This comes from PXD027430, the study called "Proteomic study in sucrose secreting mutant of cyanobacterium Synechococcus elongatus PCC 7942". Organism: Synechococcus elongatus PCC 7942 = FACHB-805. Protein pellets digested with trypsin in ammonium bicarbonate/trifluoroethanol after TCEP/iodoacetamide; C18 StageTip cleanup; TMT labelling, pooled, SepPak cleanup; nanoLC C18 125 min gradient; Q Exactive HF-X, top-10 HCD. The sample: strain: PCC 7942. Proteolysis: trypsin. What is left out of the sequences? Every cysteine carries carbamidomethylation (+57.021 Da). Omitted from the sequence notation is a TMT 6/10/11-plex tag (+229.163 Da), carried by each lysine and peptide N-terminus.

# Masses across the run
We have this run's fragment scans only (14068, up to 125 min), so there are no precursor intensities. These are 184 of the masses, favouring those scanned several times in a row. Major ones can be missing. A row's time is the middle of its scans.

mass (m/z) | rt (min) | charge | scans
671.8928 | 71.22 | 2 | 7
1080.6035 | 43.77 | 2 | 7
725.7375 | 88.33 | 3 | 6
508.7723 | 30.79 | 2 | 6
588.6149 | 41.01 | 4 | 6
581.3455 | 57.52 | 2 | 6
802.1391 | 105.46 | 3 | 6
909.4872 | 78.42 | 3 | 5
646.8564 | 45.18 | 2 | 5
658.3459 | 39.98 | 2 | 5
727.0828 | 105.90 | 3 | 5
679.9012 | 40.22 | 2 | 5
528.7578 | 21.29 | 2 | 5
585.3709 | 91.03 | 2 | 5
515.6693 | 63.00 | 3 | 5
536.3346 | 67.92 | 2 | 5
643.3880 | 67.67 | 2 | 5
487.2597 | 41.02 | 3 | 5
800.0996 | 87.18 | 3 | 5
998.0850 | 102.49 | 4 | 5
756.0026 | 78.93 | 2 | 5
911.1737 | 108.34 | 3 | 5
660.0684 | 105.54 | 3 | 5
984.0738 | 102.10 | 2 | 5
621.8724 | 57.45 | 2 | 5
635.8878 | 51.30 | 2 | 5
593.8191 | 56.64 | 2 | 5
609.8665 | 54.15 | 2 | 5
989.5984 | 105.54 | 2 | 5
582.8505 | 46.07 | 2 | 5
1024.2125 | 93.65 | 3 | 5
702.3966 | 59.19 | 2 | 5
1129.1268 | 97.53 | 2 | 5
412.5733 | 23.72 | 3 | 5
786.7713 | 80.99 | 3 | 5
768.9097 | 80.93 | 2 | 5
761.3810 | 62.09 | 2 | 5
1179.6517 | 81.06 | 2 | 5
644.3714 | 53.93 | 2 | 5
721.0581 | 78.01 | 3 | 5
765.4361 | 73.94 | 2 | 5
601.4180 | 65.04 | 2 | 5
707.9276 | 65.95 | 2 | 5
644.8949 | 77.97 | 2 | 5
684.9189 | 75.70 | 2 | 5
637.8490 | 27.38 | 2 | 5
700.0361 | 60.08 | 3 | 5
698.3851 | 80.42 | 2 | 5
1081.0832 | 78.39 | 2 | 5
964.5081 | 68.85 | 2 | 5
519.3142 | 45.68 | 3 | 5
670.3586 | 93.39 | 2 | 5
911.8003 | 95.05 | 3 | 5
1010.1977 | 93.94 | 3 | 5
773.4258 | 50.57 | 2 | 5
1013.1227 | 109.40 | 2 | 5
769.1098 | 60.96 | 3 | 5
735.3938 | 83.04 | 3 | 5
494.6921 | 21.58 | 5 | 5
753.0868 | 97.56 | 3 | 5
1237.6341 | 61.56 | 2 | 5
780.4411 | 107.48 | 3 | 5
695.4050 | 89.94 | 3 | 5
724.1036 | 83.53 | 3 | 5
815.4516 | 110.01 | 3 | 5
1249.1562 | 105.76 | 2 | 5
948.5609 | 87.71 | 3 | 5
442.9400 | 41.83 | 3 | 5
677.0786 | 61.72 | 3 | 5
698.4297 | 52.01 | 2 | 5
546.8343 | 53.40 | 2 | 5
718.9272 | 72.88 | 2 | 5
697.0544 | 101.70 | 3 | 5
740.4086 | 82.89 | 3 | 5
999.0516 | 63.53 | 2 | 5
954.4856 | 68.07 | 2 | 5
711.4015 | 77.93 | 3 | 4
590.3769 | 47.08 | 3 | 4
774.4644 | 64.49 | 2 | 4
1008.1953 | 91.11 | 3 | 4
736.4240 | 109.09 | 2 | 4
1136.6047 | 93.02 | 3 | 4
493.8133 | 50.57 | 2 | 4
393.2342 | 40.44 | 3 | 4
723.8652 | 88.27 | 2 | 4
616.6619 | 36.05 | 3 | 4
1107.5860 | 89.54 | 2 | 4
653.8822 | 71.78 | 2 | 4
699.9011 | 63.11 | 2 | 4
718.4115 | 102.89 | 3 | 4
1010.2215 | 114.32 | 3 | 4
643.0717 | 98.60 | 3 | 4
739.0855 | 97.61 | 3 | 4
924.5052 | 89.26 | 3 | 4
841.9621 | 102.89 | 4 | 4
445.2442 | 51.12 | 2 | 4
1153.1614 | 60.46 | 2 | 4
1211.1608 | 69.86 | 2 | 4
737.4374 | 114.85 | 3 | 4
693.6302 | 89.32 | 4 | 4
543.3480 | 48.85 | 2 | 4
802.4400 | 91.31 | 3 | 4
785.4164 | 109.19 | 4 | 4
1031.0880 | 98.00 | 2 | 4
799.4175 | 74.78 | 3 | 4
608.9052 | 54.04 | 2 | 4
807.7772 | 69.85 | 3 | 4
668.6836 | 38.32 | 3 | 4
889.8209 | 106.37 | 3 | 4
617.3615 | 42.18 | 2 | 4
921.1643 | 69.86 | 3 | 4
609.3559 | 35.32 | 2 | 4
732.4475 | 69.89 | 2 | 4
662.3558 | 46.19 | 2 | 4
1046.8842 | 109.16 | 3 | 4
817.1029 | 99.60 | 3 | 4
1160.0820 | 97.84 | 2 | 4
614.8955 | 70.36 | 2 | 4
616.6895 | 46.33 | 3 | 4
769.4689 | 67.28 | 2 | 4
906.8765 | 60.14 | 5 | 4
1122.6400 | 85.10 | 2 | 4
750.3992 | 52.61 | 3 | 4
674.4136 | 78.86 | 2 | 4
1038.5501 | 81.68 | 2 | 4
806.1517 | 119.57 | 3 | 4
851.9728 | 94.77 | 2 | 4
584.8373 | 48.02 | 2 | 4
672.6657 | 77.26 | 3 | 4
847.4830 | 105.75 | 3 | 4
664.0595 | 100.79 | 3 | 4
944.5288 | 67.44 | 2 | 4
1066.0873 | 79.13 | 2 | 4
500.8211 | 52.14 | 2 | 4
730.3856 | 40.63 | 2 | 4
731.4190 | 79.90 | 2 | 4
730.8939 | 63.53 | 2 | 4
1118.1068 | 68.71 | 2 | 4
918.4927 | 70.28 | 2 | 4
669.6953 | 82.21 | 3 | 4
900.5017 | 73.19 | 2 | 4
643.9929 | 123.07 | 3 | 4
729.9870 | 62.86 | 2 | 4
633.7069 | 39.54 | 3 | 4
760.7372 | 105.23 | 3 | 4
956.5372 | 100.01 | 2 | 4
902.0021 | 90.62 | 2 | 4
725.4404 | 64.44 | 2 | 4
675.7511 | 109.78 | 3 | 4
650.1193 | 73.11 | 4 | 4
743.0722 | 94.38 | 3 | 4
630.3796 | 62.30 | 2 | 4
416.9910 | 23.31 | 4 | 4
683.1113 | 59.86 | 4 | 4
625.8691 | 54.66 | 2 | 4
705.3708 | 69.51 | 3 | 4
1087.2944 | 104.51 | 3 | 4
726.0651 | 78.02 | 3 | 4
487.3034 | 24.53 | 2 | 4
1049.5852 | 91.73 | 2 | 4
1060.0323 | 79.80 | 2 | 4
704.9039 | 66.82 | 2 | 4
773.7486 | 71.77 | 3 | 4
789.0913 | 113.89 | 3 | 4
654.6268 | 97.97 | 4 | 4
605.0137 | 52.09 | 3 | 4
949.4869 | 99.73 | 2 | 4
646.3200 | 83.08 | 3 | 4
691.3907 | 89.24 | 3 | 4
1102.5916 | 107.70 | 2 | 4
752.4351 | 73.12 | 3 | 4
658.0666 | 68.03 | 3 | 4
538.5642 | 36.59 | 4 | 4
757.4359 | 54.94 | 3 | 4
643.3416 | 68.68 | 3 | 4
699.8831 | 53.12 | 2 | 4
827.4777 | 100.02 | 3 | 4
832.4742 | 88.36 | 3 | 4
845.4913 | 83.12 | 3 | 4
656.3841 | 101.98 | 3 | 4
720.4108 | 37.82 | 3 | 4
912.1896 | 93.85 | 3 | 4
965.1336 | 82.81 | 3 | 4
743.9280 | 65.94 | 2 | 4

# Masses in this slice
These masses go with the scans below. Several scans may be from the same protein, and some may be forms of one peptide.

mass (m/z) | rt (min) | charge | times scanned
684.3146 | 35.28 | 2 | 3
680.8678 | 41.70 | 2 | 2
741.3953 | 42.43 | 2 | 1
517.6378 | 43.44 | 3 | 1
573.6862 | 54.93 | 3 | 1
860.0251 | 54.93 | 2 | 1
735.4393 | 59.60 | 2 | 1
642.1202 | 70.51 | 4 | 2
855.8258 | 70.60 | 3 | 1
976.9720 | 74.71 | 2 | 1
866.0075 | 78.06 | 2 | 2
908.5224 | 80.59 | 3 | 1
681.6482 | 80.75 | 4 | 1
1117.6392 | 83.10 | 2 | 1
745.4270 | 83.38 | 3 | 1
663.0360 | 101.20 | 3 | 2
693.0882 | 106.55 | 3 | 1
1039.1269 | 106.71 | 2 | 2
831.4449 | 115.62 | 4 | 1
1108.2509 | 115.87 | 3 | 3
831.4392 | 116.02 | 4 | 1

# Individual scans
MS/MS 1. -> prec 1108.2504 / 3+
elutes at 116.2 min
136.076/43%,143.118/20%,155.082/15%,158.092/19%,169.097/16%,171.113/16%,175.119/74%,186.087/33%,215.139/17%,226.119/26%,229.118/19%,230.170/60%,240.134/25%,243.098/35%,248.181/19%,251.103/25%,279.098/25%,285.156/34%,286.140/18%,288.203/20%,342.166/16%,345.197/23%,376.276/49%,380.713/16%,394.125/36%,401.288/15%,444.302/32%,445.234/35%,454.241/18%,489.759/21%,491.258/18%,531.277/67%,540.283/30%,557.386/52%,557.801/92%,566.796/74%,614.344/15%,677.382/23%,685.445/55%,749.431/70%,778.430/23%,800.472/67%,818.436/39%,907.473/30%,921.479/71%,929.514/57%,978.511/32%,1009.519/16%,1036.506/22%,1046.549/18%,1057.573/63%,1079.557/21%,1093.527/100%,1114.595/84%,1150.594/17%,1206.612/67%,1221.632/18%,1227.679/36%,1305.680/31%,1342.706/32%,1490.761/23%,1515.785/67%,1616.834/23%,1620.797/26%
Top hit: VYGGATEATAATLTGITPAAMVLDVVEATGSR
Probability: 0.90
From: DUF2470 domain-containing protein (Synpcc7942_2403, Q31KI6)
Assignments: 136.08 = Y immonium, 158.09 = y1-17, 175.12 = y1, 186.09 = int GGA, 230.17 = whole tag, 240.13 = int PAA, 491.26 = y5, 677.38 = b5, 778.43 = b6, 818.44 = y8, 907.47 = b7, 978.51 = b8, 1046.55 = y10, 1079.56 = b9, 1150.59 = b10, 1221.63 = b11, 1515.79 = y15, 1616.83 = y16

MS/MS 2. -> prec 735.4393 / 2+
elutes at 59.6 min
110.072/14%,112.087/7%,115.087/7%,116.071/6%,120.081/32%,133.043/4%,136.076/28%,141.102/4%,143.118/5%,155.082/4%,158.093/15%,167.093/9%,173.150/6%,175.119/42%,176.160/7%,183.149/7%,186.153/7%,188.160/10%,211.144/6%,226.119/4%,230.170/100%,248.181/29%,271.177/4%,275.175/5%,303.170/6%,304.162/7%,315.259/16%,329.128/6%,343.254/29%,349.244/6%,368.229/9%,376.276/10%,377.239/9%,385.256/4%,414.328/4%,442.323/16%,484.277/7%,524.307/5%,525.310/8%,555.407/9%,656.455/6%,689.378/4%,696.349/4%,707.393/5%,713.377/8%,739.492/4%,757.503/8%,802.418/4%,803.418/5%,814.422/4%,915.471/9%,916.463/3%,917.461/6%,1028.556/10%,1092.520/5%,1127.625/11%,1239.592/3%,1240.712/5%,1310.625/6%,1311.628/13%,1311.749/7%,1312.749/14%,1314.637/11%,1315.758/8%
Top hit: LVLTTPACPLR
Probability: 0.99
From: Iron-sulfur cluster carrier protein (Synpcc7942_1105, Q31P84)
Assignments: 112.09 = R-17 immonium, 133.04 = C(cam) immonium, 158.09 = y1-17, 175.12 = y1, 230.17 = whole tag, 271.18 = y2-17, 315.26 = a1, 329.13 = int PAC, 343.25 = b1, 368.23 = y3-17, 385.26 = y3, 414.33 = a2, 442.32 = b2, 555.41 = b3, 656.46 = b4, 696.35 = y6-17, 713.38 = y6, 739.49 = b5-18, 757.50 = b5, 814.42 = y7, 915.47 = y8, 1028.56 = y9, 1127.63 = y10

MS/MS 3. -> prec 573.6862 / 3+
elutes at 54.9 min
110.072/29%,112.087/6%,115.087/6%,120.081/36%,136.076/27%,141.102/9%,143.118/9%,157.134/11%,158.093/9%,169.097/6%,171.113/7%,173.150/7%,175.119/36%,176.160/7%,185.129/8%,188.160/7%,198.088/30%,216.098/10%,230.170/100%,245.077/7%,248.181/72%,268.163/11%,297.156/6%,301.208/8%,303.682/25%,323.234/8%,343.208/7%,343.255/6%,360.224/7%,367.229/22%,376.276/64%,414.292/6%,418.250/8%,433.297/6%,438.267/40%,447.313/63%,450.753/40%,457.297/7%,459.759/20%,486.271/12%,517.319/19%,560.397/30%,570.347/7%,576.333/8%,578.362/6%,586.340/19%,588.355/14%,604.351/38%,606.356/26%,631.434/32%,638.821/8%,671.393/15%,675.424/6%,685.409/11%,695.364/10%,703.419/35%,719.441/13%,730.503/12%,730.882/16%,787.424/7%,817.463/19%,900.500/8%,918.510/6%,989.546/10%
Top hit: STVSVNTAVALAK
Probability: 0.99
From: Iron-sulfur cluster carrier protein (Synpcc7942_1105, Q31P84)
Assignments: 230.17 = whole tag, 376.28 = y1, 418.25 = b2, 447.31 = y2, 517.32 = b3, 560.40 = y3, 586.34 = b4-18, 604.35 = b4, 631.43 = y4, 675.42 = a5, 685.41 = b5-18, 703.42 = b5, 730.50 = y5, 817.46 = b6, 900.50 = b7-18, 918.51 = b7, 989.55 = b8

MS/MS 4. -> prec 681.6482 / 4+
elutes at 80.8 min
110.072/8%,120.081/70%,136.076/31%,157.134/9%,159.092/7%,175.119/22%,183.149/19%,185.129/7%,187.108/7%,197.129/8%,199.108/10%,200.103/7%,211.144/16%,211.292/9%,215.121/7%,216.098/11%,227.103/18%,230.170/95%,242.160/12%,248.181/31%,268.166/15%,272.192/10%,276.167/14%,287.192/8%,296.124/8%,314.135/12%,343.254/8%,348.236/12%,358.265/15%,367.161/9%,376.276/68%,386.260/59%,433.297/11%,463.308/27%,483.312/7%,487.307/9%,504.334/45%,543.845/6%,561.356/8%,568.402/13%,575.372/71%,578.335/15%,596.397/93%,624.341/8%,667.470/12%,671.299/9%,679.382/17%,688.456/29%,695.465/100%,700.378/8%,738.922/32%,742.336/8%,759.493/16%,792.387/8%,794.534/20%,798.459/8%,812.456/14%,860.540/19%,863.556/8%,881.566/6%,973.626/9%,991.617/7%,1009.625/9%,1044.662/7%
Top hit: GVPIVVSQPESASAQALTAIAQK
Probability: 0.99
From: Iron-sulfur cluster carrier protein (Synpcc7942_1105, Q31P84)
Assignments: 157.13 = int AL-28, 183.15 = int PI-28, 185.13 = int AL, 187.11 = int VS, 197.13 = int VP, 199.11 = int PE-28, 200.10 = int AQ, 211.14 = int PI, 216.10 = int SQ, 227.10 = int PE, 230.17 = whole tag, 287.19 = b1, 296.12 = int PES-18, 314.14 = int PES, 358.27 = a2, 376.28 = y1, 386.26 = b2, 483.31 = b3, 504.33 = y2, 568.40 = a4, 575.37 = y3, 596.40 = b4, 667.47 = a5, 688.46 = y4, 695.47 = b5, 759.49 = y5, 794.53 = b6, 860.54 = y6, 863.56 = b7-18, 881.57 = b7, 973.63 = y7, 991.62 = b8-18, 1009.63 = b8, 1044.66 = y8

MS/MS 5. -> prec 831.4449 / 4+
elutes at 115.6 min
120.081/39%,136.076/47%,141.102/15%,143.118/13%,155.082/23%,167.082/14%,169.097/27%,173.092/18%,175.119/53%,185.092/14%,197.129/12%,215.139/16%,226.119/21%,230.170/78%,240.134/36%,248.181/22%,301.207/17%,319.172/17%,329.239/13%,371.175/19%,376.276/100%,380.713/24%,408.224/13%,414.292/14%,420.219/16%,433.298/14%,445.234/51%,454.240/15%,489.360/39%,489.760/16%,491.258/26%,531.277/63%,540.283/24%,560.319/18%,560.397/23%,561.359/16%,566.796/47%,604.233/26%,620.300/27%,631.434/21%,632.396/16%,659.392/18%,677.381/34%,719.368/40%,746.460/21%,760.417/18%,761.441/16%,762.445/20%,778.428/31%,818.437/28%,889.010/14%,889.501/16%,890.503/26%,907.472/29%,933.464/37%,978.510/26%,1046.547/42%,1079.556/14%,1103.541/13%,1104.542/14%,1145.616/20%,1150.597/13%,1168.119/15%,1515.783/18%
Same neutral mass as scan 1, at another charge. Recurring here: scan 1's b8, b9, b10, y1, y5, y8, y10 and y15.
Top hit: VYGGATEATAATLTGITPAAMVLDVVEATGSR
Probability: 0.99
From: DUF2470 domain-containing protein (Synpcc7942_2403, Q31KI6)
Assignments: 136.08 = Y immonium, 175.12 = y1, 230.17 = whole tag, 240.13 = int PAA, 319.17 = y3, 329.24 = b1, 371.18 = int PAAM, 420.22 = y4, 491.26 = y5, 620.30 = y6, 677.38 = b5, 719.37 = y7, 760.42 = b6-18, 778.43 = b6, 818.44 = y8, 907.47 = b7, 933.46 = y9, 978.51 = b8, 1046.55 = y10, 1079.56 = b9, 1145.62 = y11, 1150.60 = b10, 1515.78 = y15

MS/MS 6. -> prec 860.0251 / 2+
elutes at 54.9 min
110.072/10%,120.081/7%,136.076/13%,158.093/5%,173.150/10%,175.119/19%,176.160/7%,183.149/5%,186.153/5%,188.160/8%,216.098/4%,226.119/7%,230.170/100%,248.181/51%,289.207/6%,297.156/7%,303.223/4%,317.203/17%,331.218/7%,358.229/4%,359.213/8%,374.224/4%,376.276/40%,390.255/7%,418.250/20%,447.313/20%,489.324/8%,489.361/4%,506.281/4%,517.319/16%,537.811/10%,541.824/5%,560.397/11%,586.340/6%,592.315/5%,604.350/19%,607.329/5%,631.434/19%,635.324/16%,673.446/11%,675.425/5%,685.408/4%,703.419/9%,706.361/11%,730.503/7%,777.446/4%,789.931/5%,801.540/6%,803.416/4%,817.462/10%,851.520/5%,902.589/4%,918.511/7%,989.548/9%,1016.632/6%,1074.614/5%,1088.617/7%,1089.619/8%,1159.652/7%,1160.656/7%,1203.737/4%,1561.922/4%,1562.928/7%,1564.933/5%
The same neutral mass as scan 3, in a different charge state and at about the same time. Shared peaks include that scan's b6, b7, b8, y1, y2, y3, y4 and y5.
Top hit: STVSVNTAVALAK
Probability: 0.99
From: Iron-sulfur cluster carrier protein (Synpcc7942_1105, Q31P84)
Assignments: 230.17 = whole tag, 289.21 = a1, 317.20 = b1, 376.28 = y1, 390.26 = a2, 418.25 = b2, 447.31 = y2, 489.32 = a3, 517.32 = b3, 560.40 = y3, 586.34 = b4-18, 604.35 = b4, 631.43 = y4, 675.43 = a5, 685.41 = b5-18, 703.42 = b5, 730.50 = y5, 801.54 = y6, 817.46 = b6, 902.59 = y7, 918.51 = b7, 989.55 = b8, 1016.63 = y8, 1088.62 = b9, 1089.62 = b9 isotope, 1159.65 = b10, 1160.66 = b10 isotope

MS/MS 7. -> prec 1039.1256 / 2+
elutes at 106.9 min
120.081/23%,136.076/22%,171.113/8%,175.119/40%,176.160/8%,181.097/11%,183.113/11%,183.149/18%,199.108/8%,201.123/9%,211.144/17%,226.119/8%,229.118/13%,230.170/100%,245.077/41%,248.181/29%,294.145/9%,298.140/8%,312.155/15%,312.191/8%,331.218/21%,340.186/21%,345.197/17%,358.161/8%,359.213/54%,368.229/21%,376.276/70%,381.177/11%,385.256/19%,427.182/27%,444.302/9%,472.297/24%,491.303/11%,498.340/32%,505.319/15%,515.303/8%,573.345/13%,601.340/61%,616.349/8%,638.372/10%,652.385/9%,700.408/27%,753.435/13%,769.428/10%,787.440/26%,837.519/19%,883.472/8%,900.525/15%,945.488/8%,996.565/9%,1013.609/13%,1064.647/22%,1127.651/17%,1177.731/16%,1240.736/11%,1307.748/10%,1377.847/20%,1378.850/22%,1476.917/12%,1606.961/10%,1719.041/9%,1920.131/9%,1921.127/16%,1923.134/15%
Top hit: ELEVSLLGGIPLEIPLR
Probability: 0.99
From: Iron-sulfur cluster carrier protein (Synpcc7942_1105, Q31P84)
Assignments: 171.11 = int LG, 175.12 = y1, 183.11 = int SL-18, 183.15 = int IP-28, 201.12 = int SL, 211.14 = int IP, 229.12 = int EV, 230.17 = whole tag, 331.22 = a1, 340.19 = int PLE, 359.21 = b1, 368.23 = y3-17, 385.26 = y3, 444.30 = a2, 472.30 = b2, 498.34 = y4, 573.35 = a3, 601.34 = b3, 700.41 = b4, 769.43 = b5-18, 787.44 = b5, 837.52 = y7, 900.53 = b6, 1013.61 = b7, 1064.65 = y10, 1127.65 = b9, 1177.73 = y11, 1240.74 = b10, 1377.85 = y13, 1378.85 = y13 isotope, 1476.92 = y14, 1719.04 = y16

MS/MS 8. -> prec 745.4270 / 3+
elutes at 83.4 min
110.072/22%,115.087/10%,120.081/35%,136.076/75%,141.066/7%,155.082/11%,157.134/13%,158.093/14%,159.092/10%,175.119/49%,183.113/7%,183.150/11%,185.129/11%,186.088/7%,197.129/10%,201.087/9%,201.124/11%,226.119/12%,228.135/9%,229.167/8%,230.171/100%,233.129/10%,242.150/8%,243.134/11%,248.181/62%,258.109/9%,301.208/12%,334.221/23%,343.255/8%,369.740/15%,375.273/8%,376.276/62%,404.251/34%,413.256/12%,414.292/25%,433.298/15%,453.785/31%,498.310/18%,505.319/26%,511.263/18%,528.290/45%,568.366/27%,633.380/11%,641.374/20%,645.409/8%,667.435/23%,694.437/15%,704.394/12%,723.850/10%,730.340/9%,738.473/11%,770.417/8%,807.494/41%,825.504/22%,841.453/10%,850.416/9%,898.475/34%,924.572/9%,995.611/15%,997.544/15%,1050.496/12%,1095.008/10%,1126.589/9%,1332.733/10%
Top hit: ALPGVASVAIEVGAEIPQQR
Probability: 0.99
From: Iron-sulfur cluster carrier protein (Synpcc7942_1105, Q31P84)
Assignments: 158.09 = y1-17, 175.12 = y1, 228.14 = int GVA, 230.17 = whole tag, 258.11 = int GAE, 301.21 = b1, 414.29 = b2, 511.26 = y4-17, 528.29 = y4, 568.37 = b4, 641.37 = y5, 667.44 = b5, 738.47 = b6, 770.42 = y6, 807.49 = b7-18, 825.50 = b7, 841.45 = y7, 898.48 = y8, 924.57 = b8, 995.61 = b9, 997.54 = y9, 1126.59 = y10

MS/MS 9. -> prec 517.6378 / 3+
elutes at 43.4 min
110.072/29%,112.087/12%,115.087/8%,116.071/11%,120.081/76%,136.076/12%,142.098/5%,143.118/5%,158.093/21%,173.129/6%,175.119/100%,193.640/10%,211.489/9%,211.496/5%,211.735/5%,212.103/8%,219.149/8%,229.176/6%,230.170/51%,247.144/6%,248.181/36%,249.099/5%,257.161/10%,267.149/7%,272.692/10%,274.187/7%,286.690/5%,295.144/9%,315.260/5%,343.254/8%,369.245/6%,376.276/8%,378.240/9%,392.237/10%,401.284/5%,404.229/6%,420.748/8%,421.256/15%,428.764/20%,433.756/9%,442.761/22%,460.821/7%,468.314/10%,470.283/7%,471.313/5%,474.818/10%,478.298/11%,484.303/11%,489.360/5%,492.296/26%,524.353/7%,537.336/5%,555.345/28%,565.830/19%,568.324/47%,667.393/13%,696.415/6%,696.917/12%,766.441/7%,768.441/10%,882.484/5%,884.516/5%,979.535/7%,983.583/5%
Top hit: RVSPNTVFFVR
Probability: 0.99
From: Uncharacterized protein (Synpcc7942_2163, Q31L76)
Assignments: 112.09 = R-17 immonium, 120.08 = F immonium, 158.09 = y1-17, 175.12 = y1, 193.64 = b1^2+, 212.10 = int PN, 219.15 = int VF-28, 230.17 = whole tag, 247.14 = int VF, 257.16 = y2-17, 267.15 = int FF-28, 274.19 = y2, 286.69 = b3^2+, 295.14 = int FF, 392.24 = b5^2+, 404.23 = y3-17, 421.26 = y3, 433.76 = b6-18^2+, 442.76 = b6^2+, 468.31 = b2-17, 492.30 = b7^2+, 555.35 = b3-17, 565.83 = b8^2+, 568.32 = y4, 667.39 = y5, 766.44 = b5-17, 768.44 = y6, 882.48 = y7, 884.52 = b6, 979.54 = y8, 983.58 = b7

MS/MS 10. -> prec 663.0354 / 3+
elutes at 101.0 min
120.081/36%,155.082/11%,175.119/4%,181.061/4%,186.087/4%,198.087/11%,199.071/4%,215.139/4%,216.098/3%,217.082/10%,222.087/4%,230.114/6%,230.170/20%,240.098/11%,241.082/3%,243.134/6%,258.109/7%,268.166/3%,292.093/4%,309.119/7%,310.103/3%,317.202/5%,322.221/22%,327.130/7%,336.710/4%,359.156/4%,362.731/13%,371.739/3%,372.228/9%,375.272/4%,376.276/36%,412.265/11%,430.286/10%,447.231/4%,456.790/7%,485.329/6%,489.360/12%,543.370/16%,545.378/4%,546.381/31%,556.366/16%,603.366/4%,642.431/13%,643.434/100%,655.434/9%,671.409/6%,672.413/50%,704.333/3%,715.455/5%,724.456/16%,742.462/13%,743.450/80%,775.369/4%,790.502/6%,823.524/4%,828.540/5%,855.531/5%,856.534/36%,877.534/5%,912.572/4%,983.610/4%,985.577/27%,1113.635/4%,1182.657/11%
Top hit: IAAAVSVAALTQELGQES
Probability: 0.90
From: Iron-sulfur cluster carrier protein (Synpcc7942_1105, Q31P84)
Assignments: 217.08 = y2-18, 230.17 = whole tag, 485.33 = b3, 556.37 = b4, 655.43 = b5, 724.46 = b6-18, 742.46 = b6, 823.52 = b7-18, 912.57 = b8, 983.61 = b9

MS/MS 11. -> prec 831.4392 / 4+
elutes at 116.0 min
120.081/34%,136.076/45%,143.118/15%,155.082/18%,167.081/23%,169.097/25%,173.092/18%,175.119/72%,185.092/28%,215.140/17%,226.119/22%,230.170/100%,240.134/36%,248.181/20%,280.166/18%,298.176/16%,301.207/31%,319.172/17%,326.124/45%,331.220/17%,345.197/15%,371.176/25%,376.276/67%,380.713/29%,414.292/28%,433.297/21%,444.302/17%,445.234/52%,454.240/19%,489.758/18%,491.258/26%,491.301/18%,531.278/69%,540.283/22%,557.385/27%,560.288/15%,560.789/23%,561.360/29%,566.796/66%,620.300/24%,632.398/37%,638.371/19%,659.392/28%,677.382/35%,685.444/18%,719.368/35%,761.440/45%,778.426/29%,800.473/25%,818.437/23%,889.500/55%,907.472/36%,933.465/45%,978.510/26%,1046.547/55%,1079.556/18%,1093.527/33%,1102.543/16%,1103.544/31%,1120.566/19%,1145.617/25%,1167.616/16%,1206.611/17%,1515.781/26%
The same neutral mass as scan 1, in a different charge state and at about the same time. The peaks in common include scan 1's b7, b8, b9, y1, y5, y8, y10 and y15.
Top hit: VYGGATEATAATLTGITPAAMVLDVVEATGSR
Probability: 0.90
From: DUF2470 domain-containing protein (Synpcc7942_2403, Q31KI6)
Assignments: 136.08 = Y immonium, 175.12 = y1, 230.17 = whole tag, 240.13 = int PAA, 319.17 = y3, 371.18 = int PAAM, 491.26 = y5, 620.30 = y6, 677.38 = b5, 719.37 = y7, 778.43 = b6, 818.44 = y8, 907.47 = b7, 933.47 = y9, 978.51 = b8, 1046.55 = y10, 1079.56 = b9, 1145.62 = y11, 1515.78 = y15

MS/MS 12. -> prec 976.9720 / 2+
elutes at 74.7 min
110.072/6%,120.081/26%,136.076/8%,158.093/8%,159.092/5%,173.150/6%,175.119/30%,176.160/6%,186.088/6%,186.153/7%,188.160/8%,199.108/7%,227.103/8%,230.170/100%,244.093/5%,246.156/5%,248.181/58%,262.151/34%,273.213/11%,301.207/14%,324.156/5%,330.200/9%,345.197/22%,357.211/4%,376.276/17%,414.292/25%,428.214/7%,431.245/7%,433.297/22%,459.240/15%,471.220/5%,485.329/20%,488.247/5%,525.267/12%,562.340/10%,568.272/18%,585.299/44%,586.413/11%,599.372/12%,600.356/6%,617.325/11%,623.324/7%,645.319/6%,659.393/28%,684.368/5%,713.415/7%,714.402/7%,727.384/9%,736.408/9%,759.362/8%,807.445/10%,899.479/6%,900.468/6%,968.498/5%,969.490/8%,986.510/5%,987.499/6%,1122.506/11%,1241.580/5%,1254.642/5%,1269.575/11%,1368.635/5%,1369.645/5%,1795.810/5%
Top hit: DNWNTDFFVPPESR
Probability: 0.99
From: Uncharacterized protein (Synpcc7942_2163, Q31L76)
Assignments: 120.08 = F immonium, 158.09 = y1-17, 159.09 = W immonium, 175.12 = y1, 230.17 = whole tag, 262.15 = y2, 324.16 = int PPE, 345.20 = b1, 431.25 = a2, 459.24 = b2, 471.22 = y4-17, 488.25 = y4, 568.27 = y5-17, 585.30 = y5, 617.33 = a3, 645.32 = b3, 684.37 = y6, 759.36 = b4, 1122.51 = b7, 1241.58 = a8, 1269.58 = b8, 1368.64 = b9, 1369.65 = b9 isotope

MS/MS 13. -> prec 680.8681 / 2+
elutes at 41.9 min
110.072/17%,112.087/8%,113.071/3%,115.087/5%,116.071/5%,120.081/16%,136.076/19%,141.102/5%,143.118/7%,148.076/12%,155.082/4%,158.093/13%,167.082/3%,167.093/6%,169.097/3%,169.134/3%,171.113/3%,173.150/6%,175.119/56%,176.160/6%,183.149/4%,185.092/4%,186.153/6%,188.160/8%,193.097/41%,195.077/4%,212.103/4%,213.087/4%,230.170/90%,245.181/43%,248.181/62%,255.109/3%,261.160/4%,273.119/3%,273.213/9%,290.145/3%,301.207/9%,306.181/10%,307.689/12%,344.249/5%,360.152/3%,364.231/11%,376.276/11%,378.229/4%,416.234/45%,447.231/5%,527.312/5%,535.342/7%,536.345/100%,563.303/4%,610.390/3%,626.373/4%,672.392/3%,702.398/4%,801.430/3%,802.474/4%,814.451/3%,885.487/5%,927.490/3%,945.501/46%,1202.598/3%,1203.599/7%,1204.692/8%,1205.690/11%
Top hit: ADPLTSAVSDR
Probability: 0.99
From: DUF2470 domain-containing protein (Synpcc7942_2403, Q31KI6)
Assignments: 112.09 = R-17 immonium, 158.09 = y1-17, 175.12 = y1, 230.17 = whole tag, 273.12 = y2-17, 273.21 = a1, 290.15 = y2, 301.21 = b1, 360.15 = y3-17, 416.23 = b2, 626.37 = b4, 814.45 = b6, 885.49 = b7, 927.49 = y9-18, 945.50 = y9

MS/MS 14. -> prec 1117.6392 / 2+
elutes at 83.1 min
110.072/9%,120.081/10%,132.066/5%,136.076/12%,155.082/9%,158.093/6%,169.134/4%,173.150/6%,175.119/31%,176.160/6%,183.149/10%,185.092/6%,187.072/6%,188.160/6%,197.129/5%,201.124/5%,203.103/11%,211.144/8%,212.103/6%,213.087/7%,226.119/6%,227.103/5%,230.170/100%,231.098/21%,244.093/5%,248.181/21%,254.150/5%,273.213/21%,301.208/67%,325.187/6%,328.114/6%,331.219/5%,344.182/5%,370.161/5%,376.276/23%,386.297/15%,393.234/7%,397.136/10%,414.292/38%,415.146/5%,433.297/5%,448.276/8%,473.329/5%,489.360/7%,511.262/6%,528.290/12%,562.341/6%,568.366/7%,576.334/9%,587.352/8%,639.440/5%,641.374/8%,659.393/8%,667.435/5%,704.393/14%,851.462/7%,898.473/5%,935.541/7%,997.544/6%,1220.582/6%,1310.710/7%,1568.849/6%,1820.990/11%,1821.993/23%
The same neutral mass as scan 8, at another charge and at about the same time. Shared peaks include scan 8's b2, b4, b5, y1, y4, y5, y8 and y9.
Top hit: ALPGVASVAIEVGAEIPQQR
Probability: 0.99
From: Iron-sulfur cluster carrier protein (Synpcc7942_1105, Q31P84)
Assignments: 158.09 = y1-17, 175.12 = y1, 230.17 = whole tag, 254.15 = int PGV, 273.21 = a1, 301.21 = b1, 325.19 = int PGVA, 386.30 = a2, 414.29 = b2, 511.26 = y4-17, 528.29 = y4, 568.37 = b4, 639.44 = a5, 641.37 = y5, 667.44 = b5, 898.47 = y8, 997.54 = y9, 1310.71 = y12, 1820.99 = y18, 1821.99 = y18 isotope

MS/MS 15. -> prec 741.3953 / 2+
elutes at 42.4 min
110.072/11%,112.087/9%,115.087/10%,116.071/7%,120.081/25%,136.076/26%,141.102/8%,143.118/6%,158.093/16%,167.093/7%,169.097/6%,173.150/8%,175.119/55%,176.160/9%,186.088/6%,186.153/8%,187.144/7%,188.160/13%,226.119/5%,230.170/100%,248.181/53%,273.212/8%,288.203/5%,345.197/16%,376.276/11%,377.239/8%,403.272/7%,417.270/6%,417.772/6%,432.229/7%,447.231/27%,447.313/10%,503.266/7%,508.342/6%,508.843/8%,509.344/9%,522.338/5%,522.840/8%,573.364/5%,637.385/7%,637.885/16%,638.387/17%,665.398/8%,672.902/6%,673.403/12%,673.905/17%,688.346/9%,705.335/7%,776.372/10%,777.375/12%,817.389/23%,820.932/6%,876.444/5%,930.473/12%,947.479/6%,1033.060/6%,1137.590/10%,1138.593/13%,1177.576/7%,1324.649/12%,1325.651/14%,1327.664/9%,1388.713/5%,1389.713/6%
Top hit: DSAGQELYTIR
Probability: 0.99
From: Uncharacterized protein (Synpcc7942_2163, Q31L76)
Assignments: 112.09 = R-17 immonium, 136.08 = Y immonium, 158.09 = y1-17, 175.12 = y1, 230.17 = whole tag, 288.20 = y2, 345.20 = b1, 432.23 = b2, 503.27 = b3, 665.40 = y5, 688.35 = b5, 817.39 = b6, 930.47 = b7, 1137.59 = y10, 1138.59 = y10 isotope

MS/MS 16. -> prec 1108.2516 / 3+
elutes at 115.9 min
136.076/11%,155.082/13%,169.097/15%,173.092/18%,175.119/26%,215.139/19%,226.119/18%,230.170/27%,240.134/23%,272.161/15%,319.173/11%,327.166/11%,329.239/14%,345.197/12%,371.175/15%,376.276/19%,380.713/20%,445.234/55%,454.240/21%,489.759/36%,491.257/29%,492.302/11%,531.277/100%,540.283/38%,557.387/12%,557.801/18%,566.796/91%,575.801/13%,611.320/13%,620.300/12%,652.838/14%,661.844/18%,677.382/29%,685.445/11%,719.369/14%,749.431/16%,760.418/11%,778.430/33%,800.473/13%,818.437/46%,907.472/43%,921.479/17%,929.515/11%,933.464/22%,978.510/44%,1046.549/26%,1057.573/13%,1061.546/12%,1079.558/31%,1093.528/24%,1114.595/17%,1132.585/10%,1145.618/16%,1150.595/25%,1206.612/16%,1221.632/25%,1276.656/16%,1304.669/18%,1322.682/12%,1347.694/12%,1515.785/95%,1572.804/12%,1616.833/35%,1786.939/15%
The same precursor as scan 1 and at about the same time. The peaks in common include scan 1's b10, b11, y1, y5, y8, y10, y15 and y16.
Top hit: VYGGATEATAATLTGITPAAMVLDVVEATGSR
Probability: 0.99
From: DUF2470 domain-containing protein (Synpcc7942_2403, Q31KI6)
Assignments: 136.08 = Y immonium, 155.08 = int AT-18, 169.10 = int PA, 173.09 = int AT, 175.12 = y1, 215.14 = int TL, 230.17 = whole tag, 240.13 = int PAA, 272.16 = int LTG, 319.17 = y3, 329.24 = b1, 371.18 = int PAAM, 491.26 = y5, 492.30 = b2, 620.30 = y6, 677.38 = b5, 719.37 = y7, 760.42 = b6-18, 778.43 = b6, 818.44 = y8, 907.47 = b7, 933.46 = y9, 978.51 = b8, 1046.55 = y10, 1061.55 = b9-18, 1079.56 = b9, 1132.59 = b10-18, 1145.62 = y11, 1150.60 = b10, 1221.63 = b11, 1276.66 = y12, 1304.67 = b12-18, 1322.68 = b12, 1347.69 = y13, 1515.79 = y15, 1616.83 = y16, 1786.94 = y18

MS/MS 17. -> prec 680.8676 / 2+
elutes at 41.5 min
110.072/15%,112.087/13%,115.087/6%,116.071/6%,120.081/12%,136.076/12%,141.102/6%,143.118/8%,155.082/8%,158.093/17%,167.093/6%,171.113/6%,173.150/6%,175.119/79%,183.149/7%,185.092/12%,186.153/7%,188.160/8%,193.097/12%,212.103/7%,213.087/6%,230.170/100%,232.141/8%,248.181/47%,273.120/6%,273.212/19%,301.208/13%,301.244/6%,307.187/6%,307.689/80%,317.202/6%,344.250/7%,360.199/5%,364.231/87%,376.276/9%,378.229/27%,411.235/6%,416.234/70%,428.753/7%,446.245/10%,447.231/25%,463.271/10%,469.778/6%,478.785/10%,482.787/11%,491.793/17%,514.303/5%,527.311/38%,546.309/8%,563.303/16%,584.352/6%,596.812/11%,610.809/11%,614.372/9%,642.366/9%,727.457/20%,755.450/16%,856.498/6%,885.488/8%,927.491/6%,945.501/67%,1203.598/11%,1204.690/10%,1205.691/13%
Same precursor as scan 13 and at about the same time. The peaks in common include scan 13's b1, b2, b7, y1 and y9.
Top hit: ADPLTSAVSDR
Probability: 0.90
From: DUF2470 domain-containing protein (Synpcc7942_2403, Q31KI6)
Assignments: 112.09 = R-17 immonium, 158.09 = y1-17, 175.12 = y1, 230.17 = whole tag, 273.12 = y2-17, 273.21 = a1, 301.21 = b1, 416.23 = b2, 885.49 = b7, 927.49 = y9-18, 945.50 = y9

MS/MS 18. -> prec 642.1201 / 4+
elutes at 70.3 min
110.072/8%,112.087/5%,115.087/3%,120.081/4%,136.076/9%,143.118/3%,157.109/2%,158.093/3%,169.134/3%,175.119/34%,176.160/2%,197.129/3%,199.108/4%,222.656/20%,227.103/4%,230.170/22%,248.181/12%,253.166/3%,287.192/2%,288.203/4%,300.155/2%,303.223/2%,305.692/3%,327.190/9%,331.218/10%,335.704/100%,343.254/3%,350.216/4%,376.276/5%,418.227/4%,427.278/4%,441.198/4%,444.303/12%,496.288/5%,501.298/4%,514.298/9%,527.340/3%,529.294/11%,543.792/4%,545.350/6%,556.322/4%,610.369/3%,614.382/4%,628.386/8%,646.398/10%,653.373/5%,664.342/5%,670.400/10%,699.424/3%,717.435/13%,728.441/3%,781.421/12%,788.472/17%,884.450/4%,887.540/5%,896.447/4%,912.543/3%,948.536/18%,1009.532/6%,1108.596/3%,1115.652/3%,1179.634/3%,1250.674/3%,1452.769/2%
Top hit: TLTTAAVLDALRPVEDPELRR
Probability: 0.99
From: Iron-sulfur cluster carrier protein (Synpcc7942_1105, Q31P84)
Assignments: 112.09 = R-17 immonium, 157.11 = y1-18, 158.09 = y1-17, 169.13 = int PV-28, 175.12 = y1, 197.13 = int PV, 199.11 = int PE-28, 222.66 = y3^2+, 227.10 = int PE, 230.17 = whole tag, 300.16 = int LDA, 303.22 = a1, 327.19 = y5-17^2+, 331.22 = b1, 335.70 = y5^2+, 427.28 = y3-17, 441.20 = int PVED, 444.30 = b2, 496.29 = int PELR, 527.34 = b3-18, 545.35 = b3, 556.32 = y4-17, 628.39 = b4-18, 646.40 = b4, 653.37 = y5-17, 670.40 = y5, 699.42 = b5-18, 717.44 = b5, 728.44 = b12^2+, 788.47 = b6, 887.54 = b7, 948.54 = b16^2+, 1115.65 = b9

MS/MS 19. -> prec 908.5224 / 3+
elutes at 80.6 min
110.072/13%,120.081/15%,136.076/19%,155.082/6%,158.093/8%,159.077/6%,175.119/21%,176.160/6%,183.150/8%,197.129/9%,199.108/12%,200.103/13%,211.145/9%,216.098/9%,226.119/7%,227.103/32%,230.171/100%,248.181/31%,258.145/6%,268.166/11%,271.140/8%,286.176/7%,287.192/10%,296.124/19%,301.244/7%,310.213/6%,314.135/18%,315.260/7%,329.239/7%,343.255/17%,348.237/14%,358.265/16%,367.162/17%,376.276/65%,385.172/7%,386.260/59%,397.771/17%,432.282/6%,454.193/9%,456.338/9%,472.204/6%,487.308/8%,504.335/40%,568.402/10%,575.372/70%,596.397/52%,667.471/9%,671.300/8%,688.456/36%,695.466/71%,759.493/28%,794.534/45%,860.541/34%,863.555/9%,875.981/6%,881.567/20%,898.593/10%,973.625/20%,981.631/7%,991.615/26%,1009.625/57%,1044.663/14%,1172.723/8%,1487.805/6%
Same neutral mass as scan 4, in a different charge state and at about the same time. The peaks in common include that scan's y1, y2, y3, y4, y5, y6, y7 and y8.
Top hit: GVPIVVSQPESASAQALTAIAQK
Probability: 0.90
From: Iron-sulfur cluster carrier protein (Synpcc7942_1105, Q31P84)
Assignments: 159.08 = int SA, 183.15 = int PI-28, 197.13 = int VP, 199.11 = int PE-28, 200.10 = int AQ, 211.15 = int PI, 216.10 = int SQ, 226.12 = int QP, 227.10 = int PE, 230.17 = whole tag, 268.17 = int VVS-18, 271.14 = int AQA, 286.18 = int VVS, 287.19 = b1, 296.12 = int PES-18, 310.21 = int VPI, 314.14 = int PES, 358.27 = a2, 376.28 = y1, 385.17 = int PESA, 386.26 = b2, 472.20 = int PESAS, 504.34 = y2, 568.40 = a4, 575.37 = y3, 596.40 = b4, 667.47 = a5, 688.46 = y4, 695.47 = b5, 759.49 = y5, 794.53 = b6, 860.54 = y6, 863.56 = b7-18, 881.57 = b7, 973.63 = y7, 981.63 = a8, 991.62 = b8-18, 1009.63 = b8, 1044.66 = y8, 1172.72 = y9

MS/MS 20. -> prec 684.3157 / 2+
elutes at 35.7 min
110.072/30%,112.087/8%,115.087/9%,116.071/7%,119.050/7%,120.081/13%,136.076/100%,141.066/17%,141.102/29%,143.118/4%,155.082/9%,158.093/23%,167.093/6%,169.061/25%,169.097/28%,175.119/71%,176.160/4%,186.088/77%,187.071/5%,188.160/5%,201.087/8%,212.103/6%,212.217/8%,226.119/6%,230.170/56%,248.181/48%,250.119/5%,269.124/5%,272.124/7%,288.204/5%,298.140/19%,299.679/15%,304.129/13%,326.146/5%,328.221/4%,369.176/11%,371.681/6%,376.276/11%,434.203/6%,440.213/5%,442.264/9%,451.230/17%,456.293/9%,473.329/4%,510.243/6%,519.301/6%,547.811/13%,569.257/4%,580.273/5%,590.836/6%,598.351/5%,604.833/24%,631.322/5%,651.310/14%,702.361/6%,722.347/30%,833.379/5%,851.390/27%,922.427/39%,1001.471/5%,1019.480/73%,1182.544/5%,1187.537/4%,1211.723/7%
Top hit: not identified

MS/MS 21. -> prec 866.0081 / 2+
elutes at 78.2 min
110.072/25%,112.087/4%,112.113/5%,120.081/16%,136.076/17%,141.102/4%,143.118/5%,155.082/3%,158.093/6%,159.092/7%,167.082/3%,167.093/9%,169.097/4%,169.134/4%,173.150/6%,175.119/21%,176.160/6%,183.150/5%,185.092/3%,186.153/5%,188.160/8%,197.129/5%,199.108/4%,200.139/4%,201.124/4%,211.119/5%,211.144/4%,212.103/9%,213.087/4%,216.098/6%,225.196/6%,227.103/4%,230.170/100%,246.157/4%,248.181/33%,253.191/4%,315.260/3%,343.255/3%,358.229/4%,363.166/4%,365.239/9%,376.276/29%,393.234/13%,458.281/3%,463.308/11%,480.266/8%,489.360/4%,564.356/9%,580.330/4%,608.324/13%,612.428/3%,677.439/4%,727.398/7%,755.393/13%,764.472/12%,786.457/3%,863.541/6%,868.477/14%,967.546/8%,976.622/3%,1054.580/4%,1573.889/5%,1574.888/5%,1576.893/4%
Top hit: YSQFLVSLTSK
Probability: 0.99
From: Uncharacterized protein (Synpcc7942_2163, Q31L76)
Assignments: 120.08 = F immonium, 136.08 = Y immonium, 230.17 = whole tag, 363.17 = int SQF, 365.24 = a1, 376.28 = y1, 393.23 = b1, 463.31 = y2, 480.27 = b2, 564.36 = y3, 580.33 = a3, 608.32 = b3, 677.44 = y4, 727.40 = a4, 755.39 = b4, 764.47 = y5, 863.54 = y6, 868.48 = b5, 967.55 = b6, 976.62 = y7, 1054.58 = b7

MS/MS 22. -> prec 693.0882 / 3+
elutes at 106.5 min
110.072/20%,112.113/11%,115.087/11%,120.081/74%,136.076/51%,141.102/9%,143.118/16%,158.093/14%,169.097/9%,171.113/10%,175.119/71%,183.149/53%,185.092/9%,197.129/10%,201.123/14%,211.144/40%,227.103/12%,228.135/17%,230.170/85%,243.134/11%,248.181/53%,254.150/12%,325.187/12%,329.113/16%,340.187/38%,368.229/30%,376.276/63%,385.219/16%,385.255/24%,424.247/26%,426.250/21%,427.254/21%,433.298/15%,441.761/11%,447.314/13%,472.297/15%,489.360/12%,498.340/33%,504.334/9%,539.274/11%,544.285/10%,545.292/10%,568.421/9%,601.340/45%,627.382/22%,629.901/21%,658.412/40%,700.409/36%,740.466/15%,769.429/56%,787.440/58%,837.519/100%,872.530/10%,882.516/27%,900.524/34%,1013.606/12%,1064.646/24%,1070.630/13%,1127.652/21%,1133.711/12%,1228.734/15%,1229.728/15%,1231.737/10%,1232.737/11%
Same neutral mass as scan 7, in a different charge state and at about the same time. Shared peaks include scan 7's b6, b7, b9, y1, y3, y4, y7 and y10.
Top hit: ELEVSLLGGIPLEIPLR
Probability: 0.99
From: Iron-sulfur cluster carrier protein (Synpcc7942_1105, Q31P84)
Assignments: 158.09 = y1-17, 175.12 = y1, 228.14 = int LGG, 230.17 = whole tag, 325.19 = int GGIP, 340.19 = int PLE, 368.23 = y3-17, 385.26 = y3, 472.30 = b2, 498.34 = y4, 601.34 = b3, 627.38 = y5, 700.41 = b4, 740.47 = y6, 769.43 = b5-18, 787.44 = b5, 837.52 = y7, 872.53 = a6, 882.52 = b6-18, 900.52 = b6, 1013.61 = b7, 1064.65 = y10, 1070.63 = b8, 1127.65 = b9

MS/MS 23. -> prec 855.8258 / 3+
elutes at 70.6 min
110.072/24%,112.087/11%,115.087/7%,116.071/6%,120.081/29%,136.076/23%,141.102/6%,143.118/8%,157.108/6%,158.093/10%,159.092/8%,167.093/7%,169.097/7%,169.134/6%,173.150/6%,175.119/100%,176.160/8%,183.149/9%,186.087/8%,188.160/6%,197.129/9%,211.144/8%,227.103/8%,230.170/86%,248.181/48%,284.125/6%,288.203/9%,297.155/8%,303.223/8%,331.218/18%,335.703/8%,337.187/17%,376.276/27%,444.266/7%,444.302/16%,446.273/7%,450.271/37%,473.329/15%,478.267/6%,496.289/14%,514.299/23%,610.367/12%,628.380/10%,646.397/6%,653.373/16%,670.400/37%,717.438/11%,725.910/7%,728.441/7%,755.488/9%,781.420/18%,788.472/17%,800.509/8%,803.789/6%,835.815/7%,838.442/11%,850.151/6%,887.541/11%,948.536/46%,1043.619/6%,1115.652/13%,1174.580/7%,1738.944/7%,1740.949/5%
The same neutral mass as scan 18, in a different charge state and at about the same time. The peaks in common include that scan's b6, b7, b9, b12^2+, b16^2+, y1, y5 and y5^2+.
Top hit: TLTTAAVLDALRPVEDPELRR
Probability: 0.98
From: Iron-sulfur cluster carrier protein (Synpcc7942_1105, Q31P84)
Assignments: 112.09 = R-17 immonium, 157.11 = y1-18, 158.09 = y1-17, 175.12 = y1, 230.17 = whole tag, 303.22 = a1, 331.22 = b1, 335.70 = y5^2+, 444.30 = b2, 496.29 = int PELR, 646.40 = b4, 653.37 = y5-17, 670.40 = y5, 717.44 = b5, 725.91 = y12^2+, 728.44 = b12^2+, 788.47 = b6, 850.15 = p-17^3+, 887.54 = b7, 948.54 = b16^2+, 1115.65 = b9

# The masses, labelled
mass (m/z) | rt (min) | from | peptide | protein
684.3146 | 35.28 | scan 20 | unknown | -
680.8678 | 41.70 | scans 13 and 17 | ADPLTSAVSDR | DUF2470 domain-containing protein (Q31KI6)
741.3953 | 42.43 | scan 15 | DSAGQELYTIR | Uncharacterized protein (Q31L76)
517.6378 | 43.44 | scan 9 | RVSPNTVFFVR | Uncharacterized protein (Q31L76)
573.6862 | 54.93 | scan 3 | STVSVNTAVALAK | Iron-sulfur cluster carrier protein (Q31P84)
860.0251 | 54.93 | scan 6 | STVSVNTAVALAK | Iron-sulfur cluster carrier protein (Q31P84)
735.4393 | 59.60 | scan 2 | LVLTTPACPLR | Iron-sulfur cluster carrier protein (Q31P84)
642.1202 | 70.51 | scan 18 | TLTTAAVLDALRPVEDPELRR | Iron-sulfur cluster carrier protein (Q31P84)
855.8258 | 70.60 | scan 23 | TLTTAAVLDALRPVEDPELRR | Iron-sulfur cluster carrier protein (Q31P84)
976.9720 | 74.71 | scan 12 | DNWNTDFFVPPESR | Uncharacterized protein (Q31L76)
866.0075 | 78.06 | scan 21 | YSQFLVSLTSK | Uncharacterized protein (Q31L76)
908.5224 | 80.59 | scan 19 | GVPIVVSQPESASAQALTAIAQK | Iron-sulfur cluster carrier protein (Q31P84)
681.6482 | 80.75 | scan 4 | GVPIVVSQPESASAQALTAIAQK | Iron-sulfur cluster carrier protein (Q31P84)
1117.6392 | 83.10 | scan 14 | ALPGVASVAIEVGAEIPQQR | Iron-sulfur cluster carrier protein (Q31P84)
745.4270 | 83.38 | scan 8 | ALPGVASVAIEVGAEIPQQR | Iron-sulfur cluster carrier protein (Q31P84)
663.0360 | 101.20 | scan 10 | IAAAVSVAALTQELGQES | Iron-sulfur cluster carrier protein (Q31P84)
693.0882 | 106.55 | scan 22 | ELEVSLLGGIPLEIPLR | Iron-sulfur cluster carrier protein (Q31P84)
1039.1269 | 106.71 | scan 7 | ELEVSLLGGIPLEIPLR | Iron-sulfur cluster carrier protein (Q31P84)
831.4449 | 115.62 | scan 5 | VYGGATEATAATLTGITPAAMVLDVVEATGSR | DUF2470 domain-containing protein (Q31KI6)
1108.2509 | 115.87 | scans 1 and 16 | VYGGATEATAATLTGITPAAMVLDVVEATGSR | DUF2470 domain-containing protein (Q31KI6)
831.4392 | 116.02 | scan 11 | VYGGATEATAATLTGITPAAMVLDVVEATGSR | DUF2470 domain-containing protein (Q31KI6)

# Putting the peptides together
- Scans 1, 5, 11, 13, 16 and 17: 2 peptides of DUF2470 domain-containing protein (Synpcc7942_2403, Q31KI6). These scans cover residues 2-12 and 31-62 of its 94 residues.
- Scans 2, 3, 4, 6, 7, 8, 10, 14, 18, 19, 22 and 23: 7 peptides of Iron-sulfur cluster carrier protein (Synpcc7942_1105, Q31P84). These scans cover residues 2-22, 44-54, 67-86, 113-125, 299-315 and 321-361 of its 361 residues.
- Scans 9, 12, 15 and 21: 4 peptides of Uncharacterized protein (Synpcc7942_2163, Q31L76). These scans cover residues 46-81 and 89-99 of its 162 residues.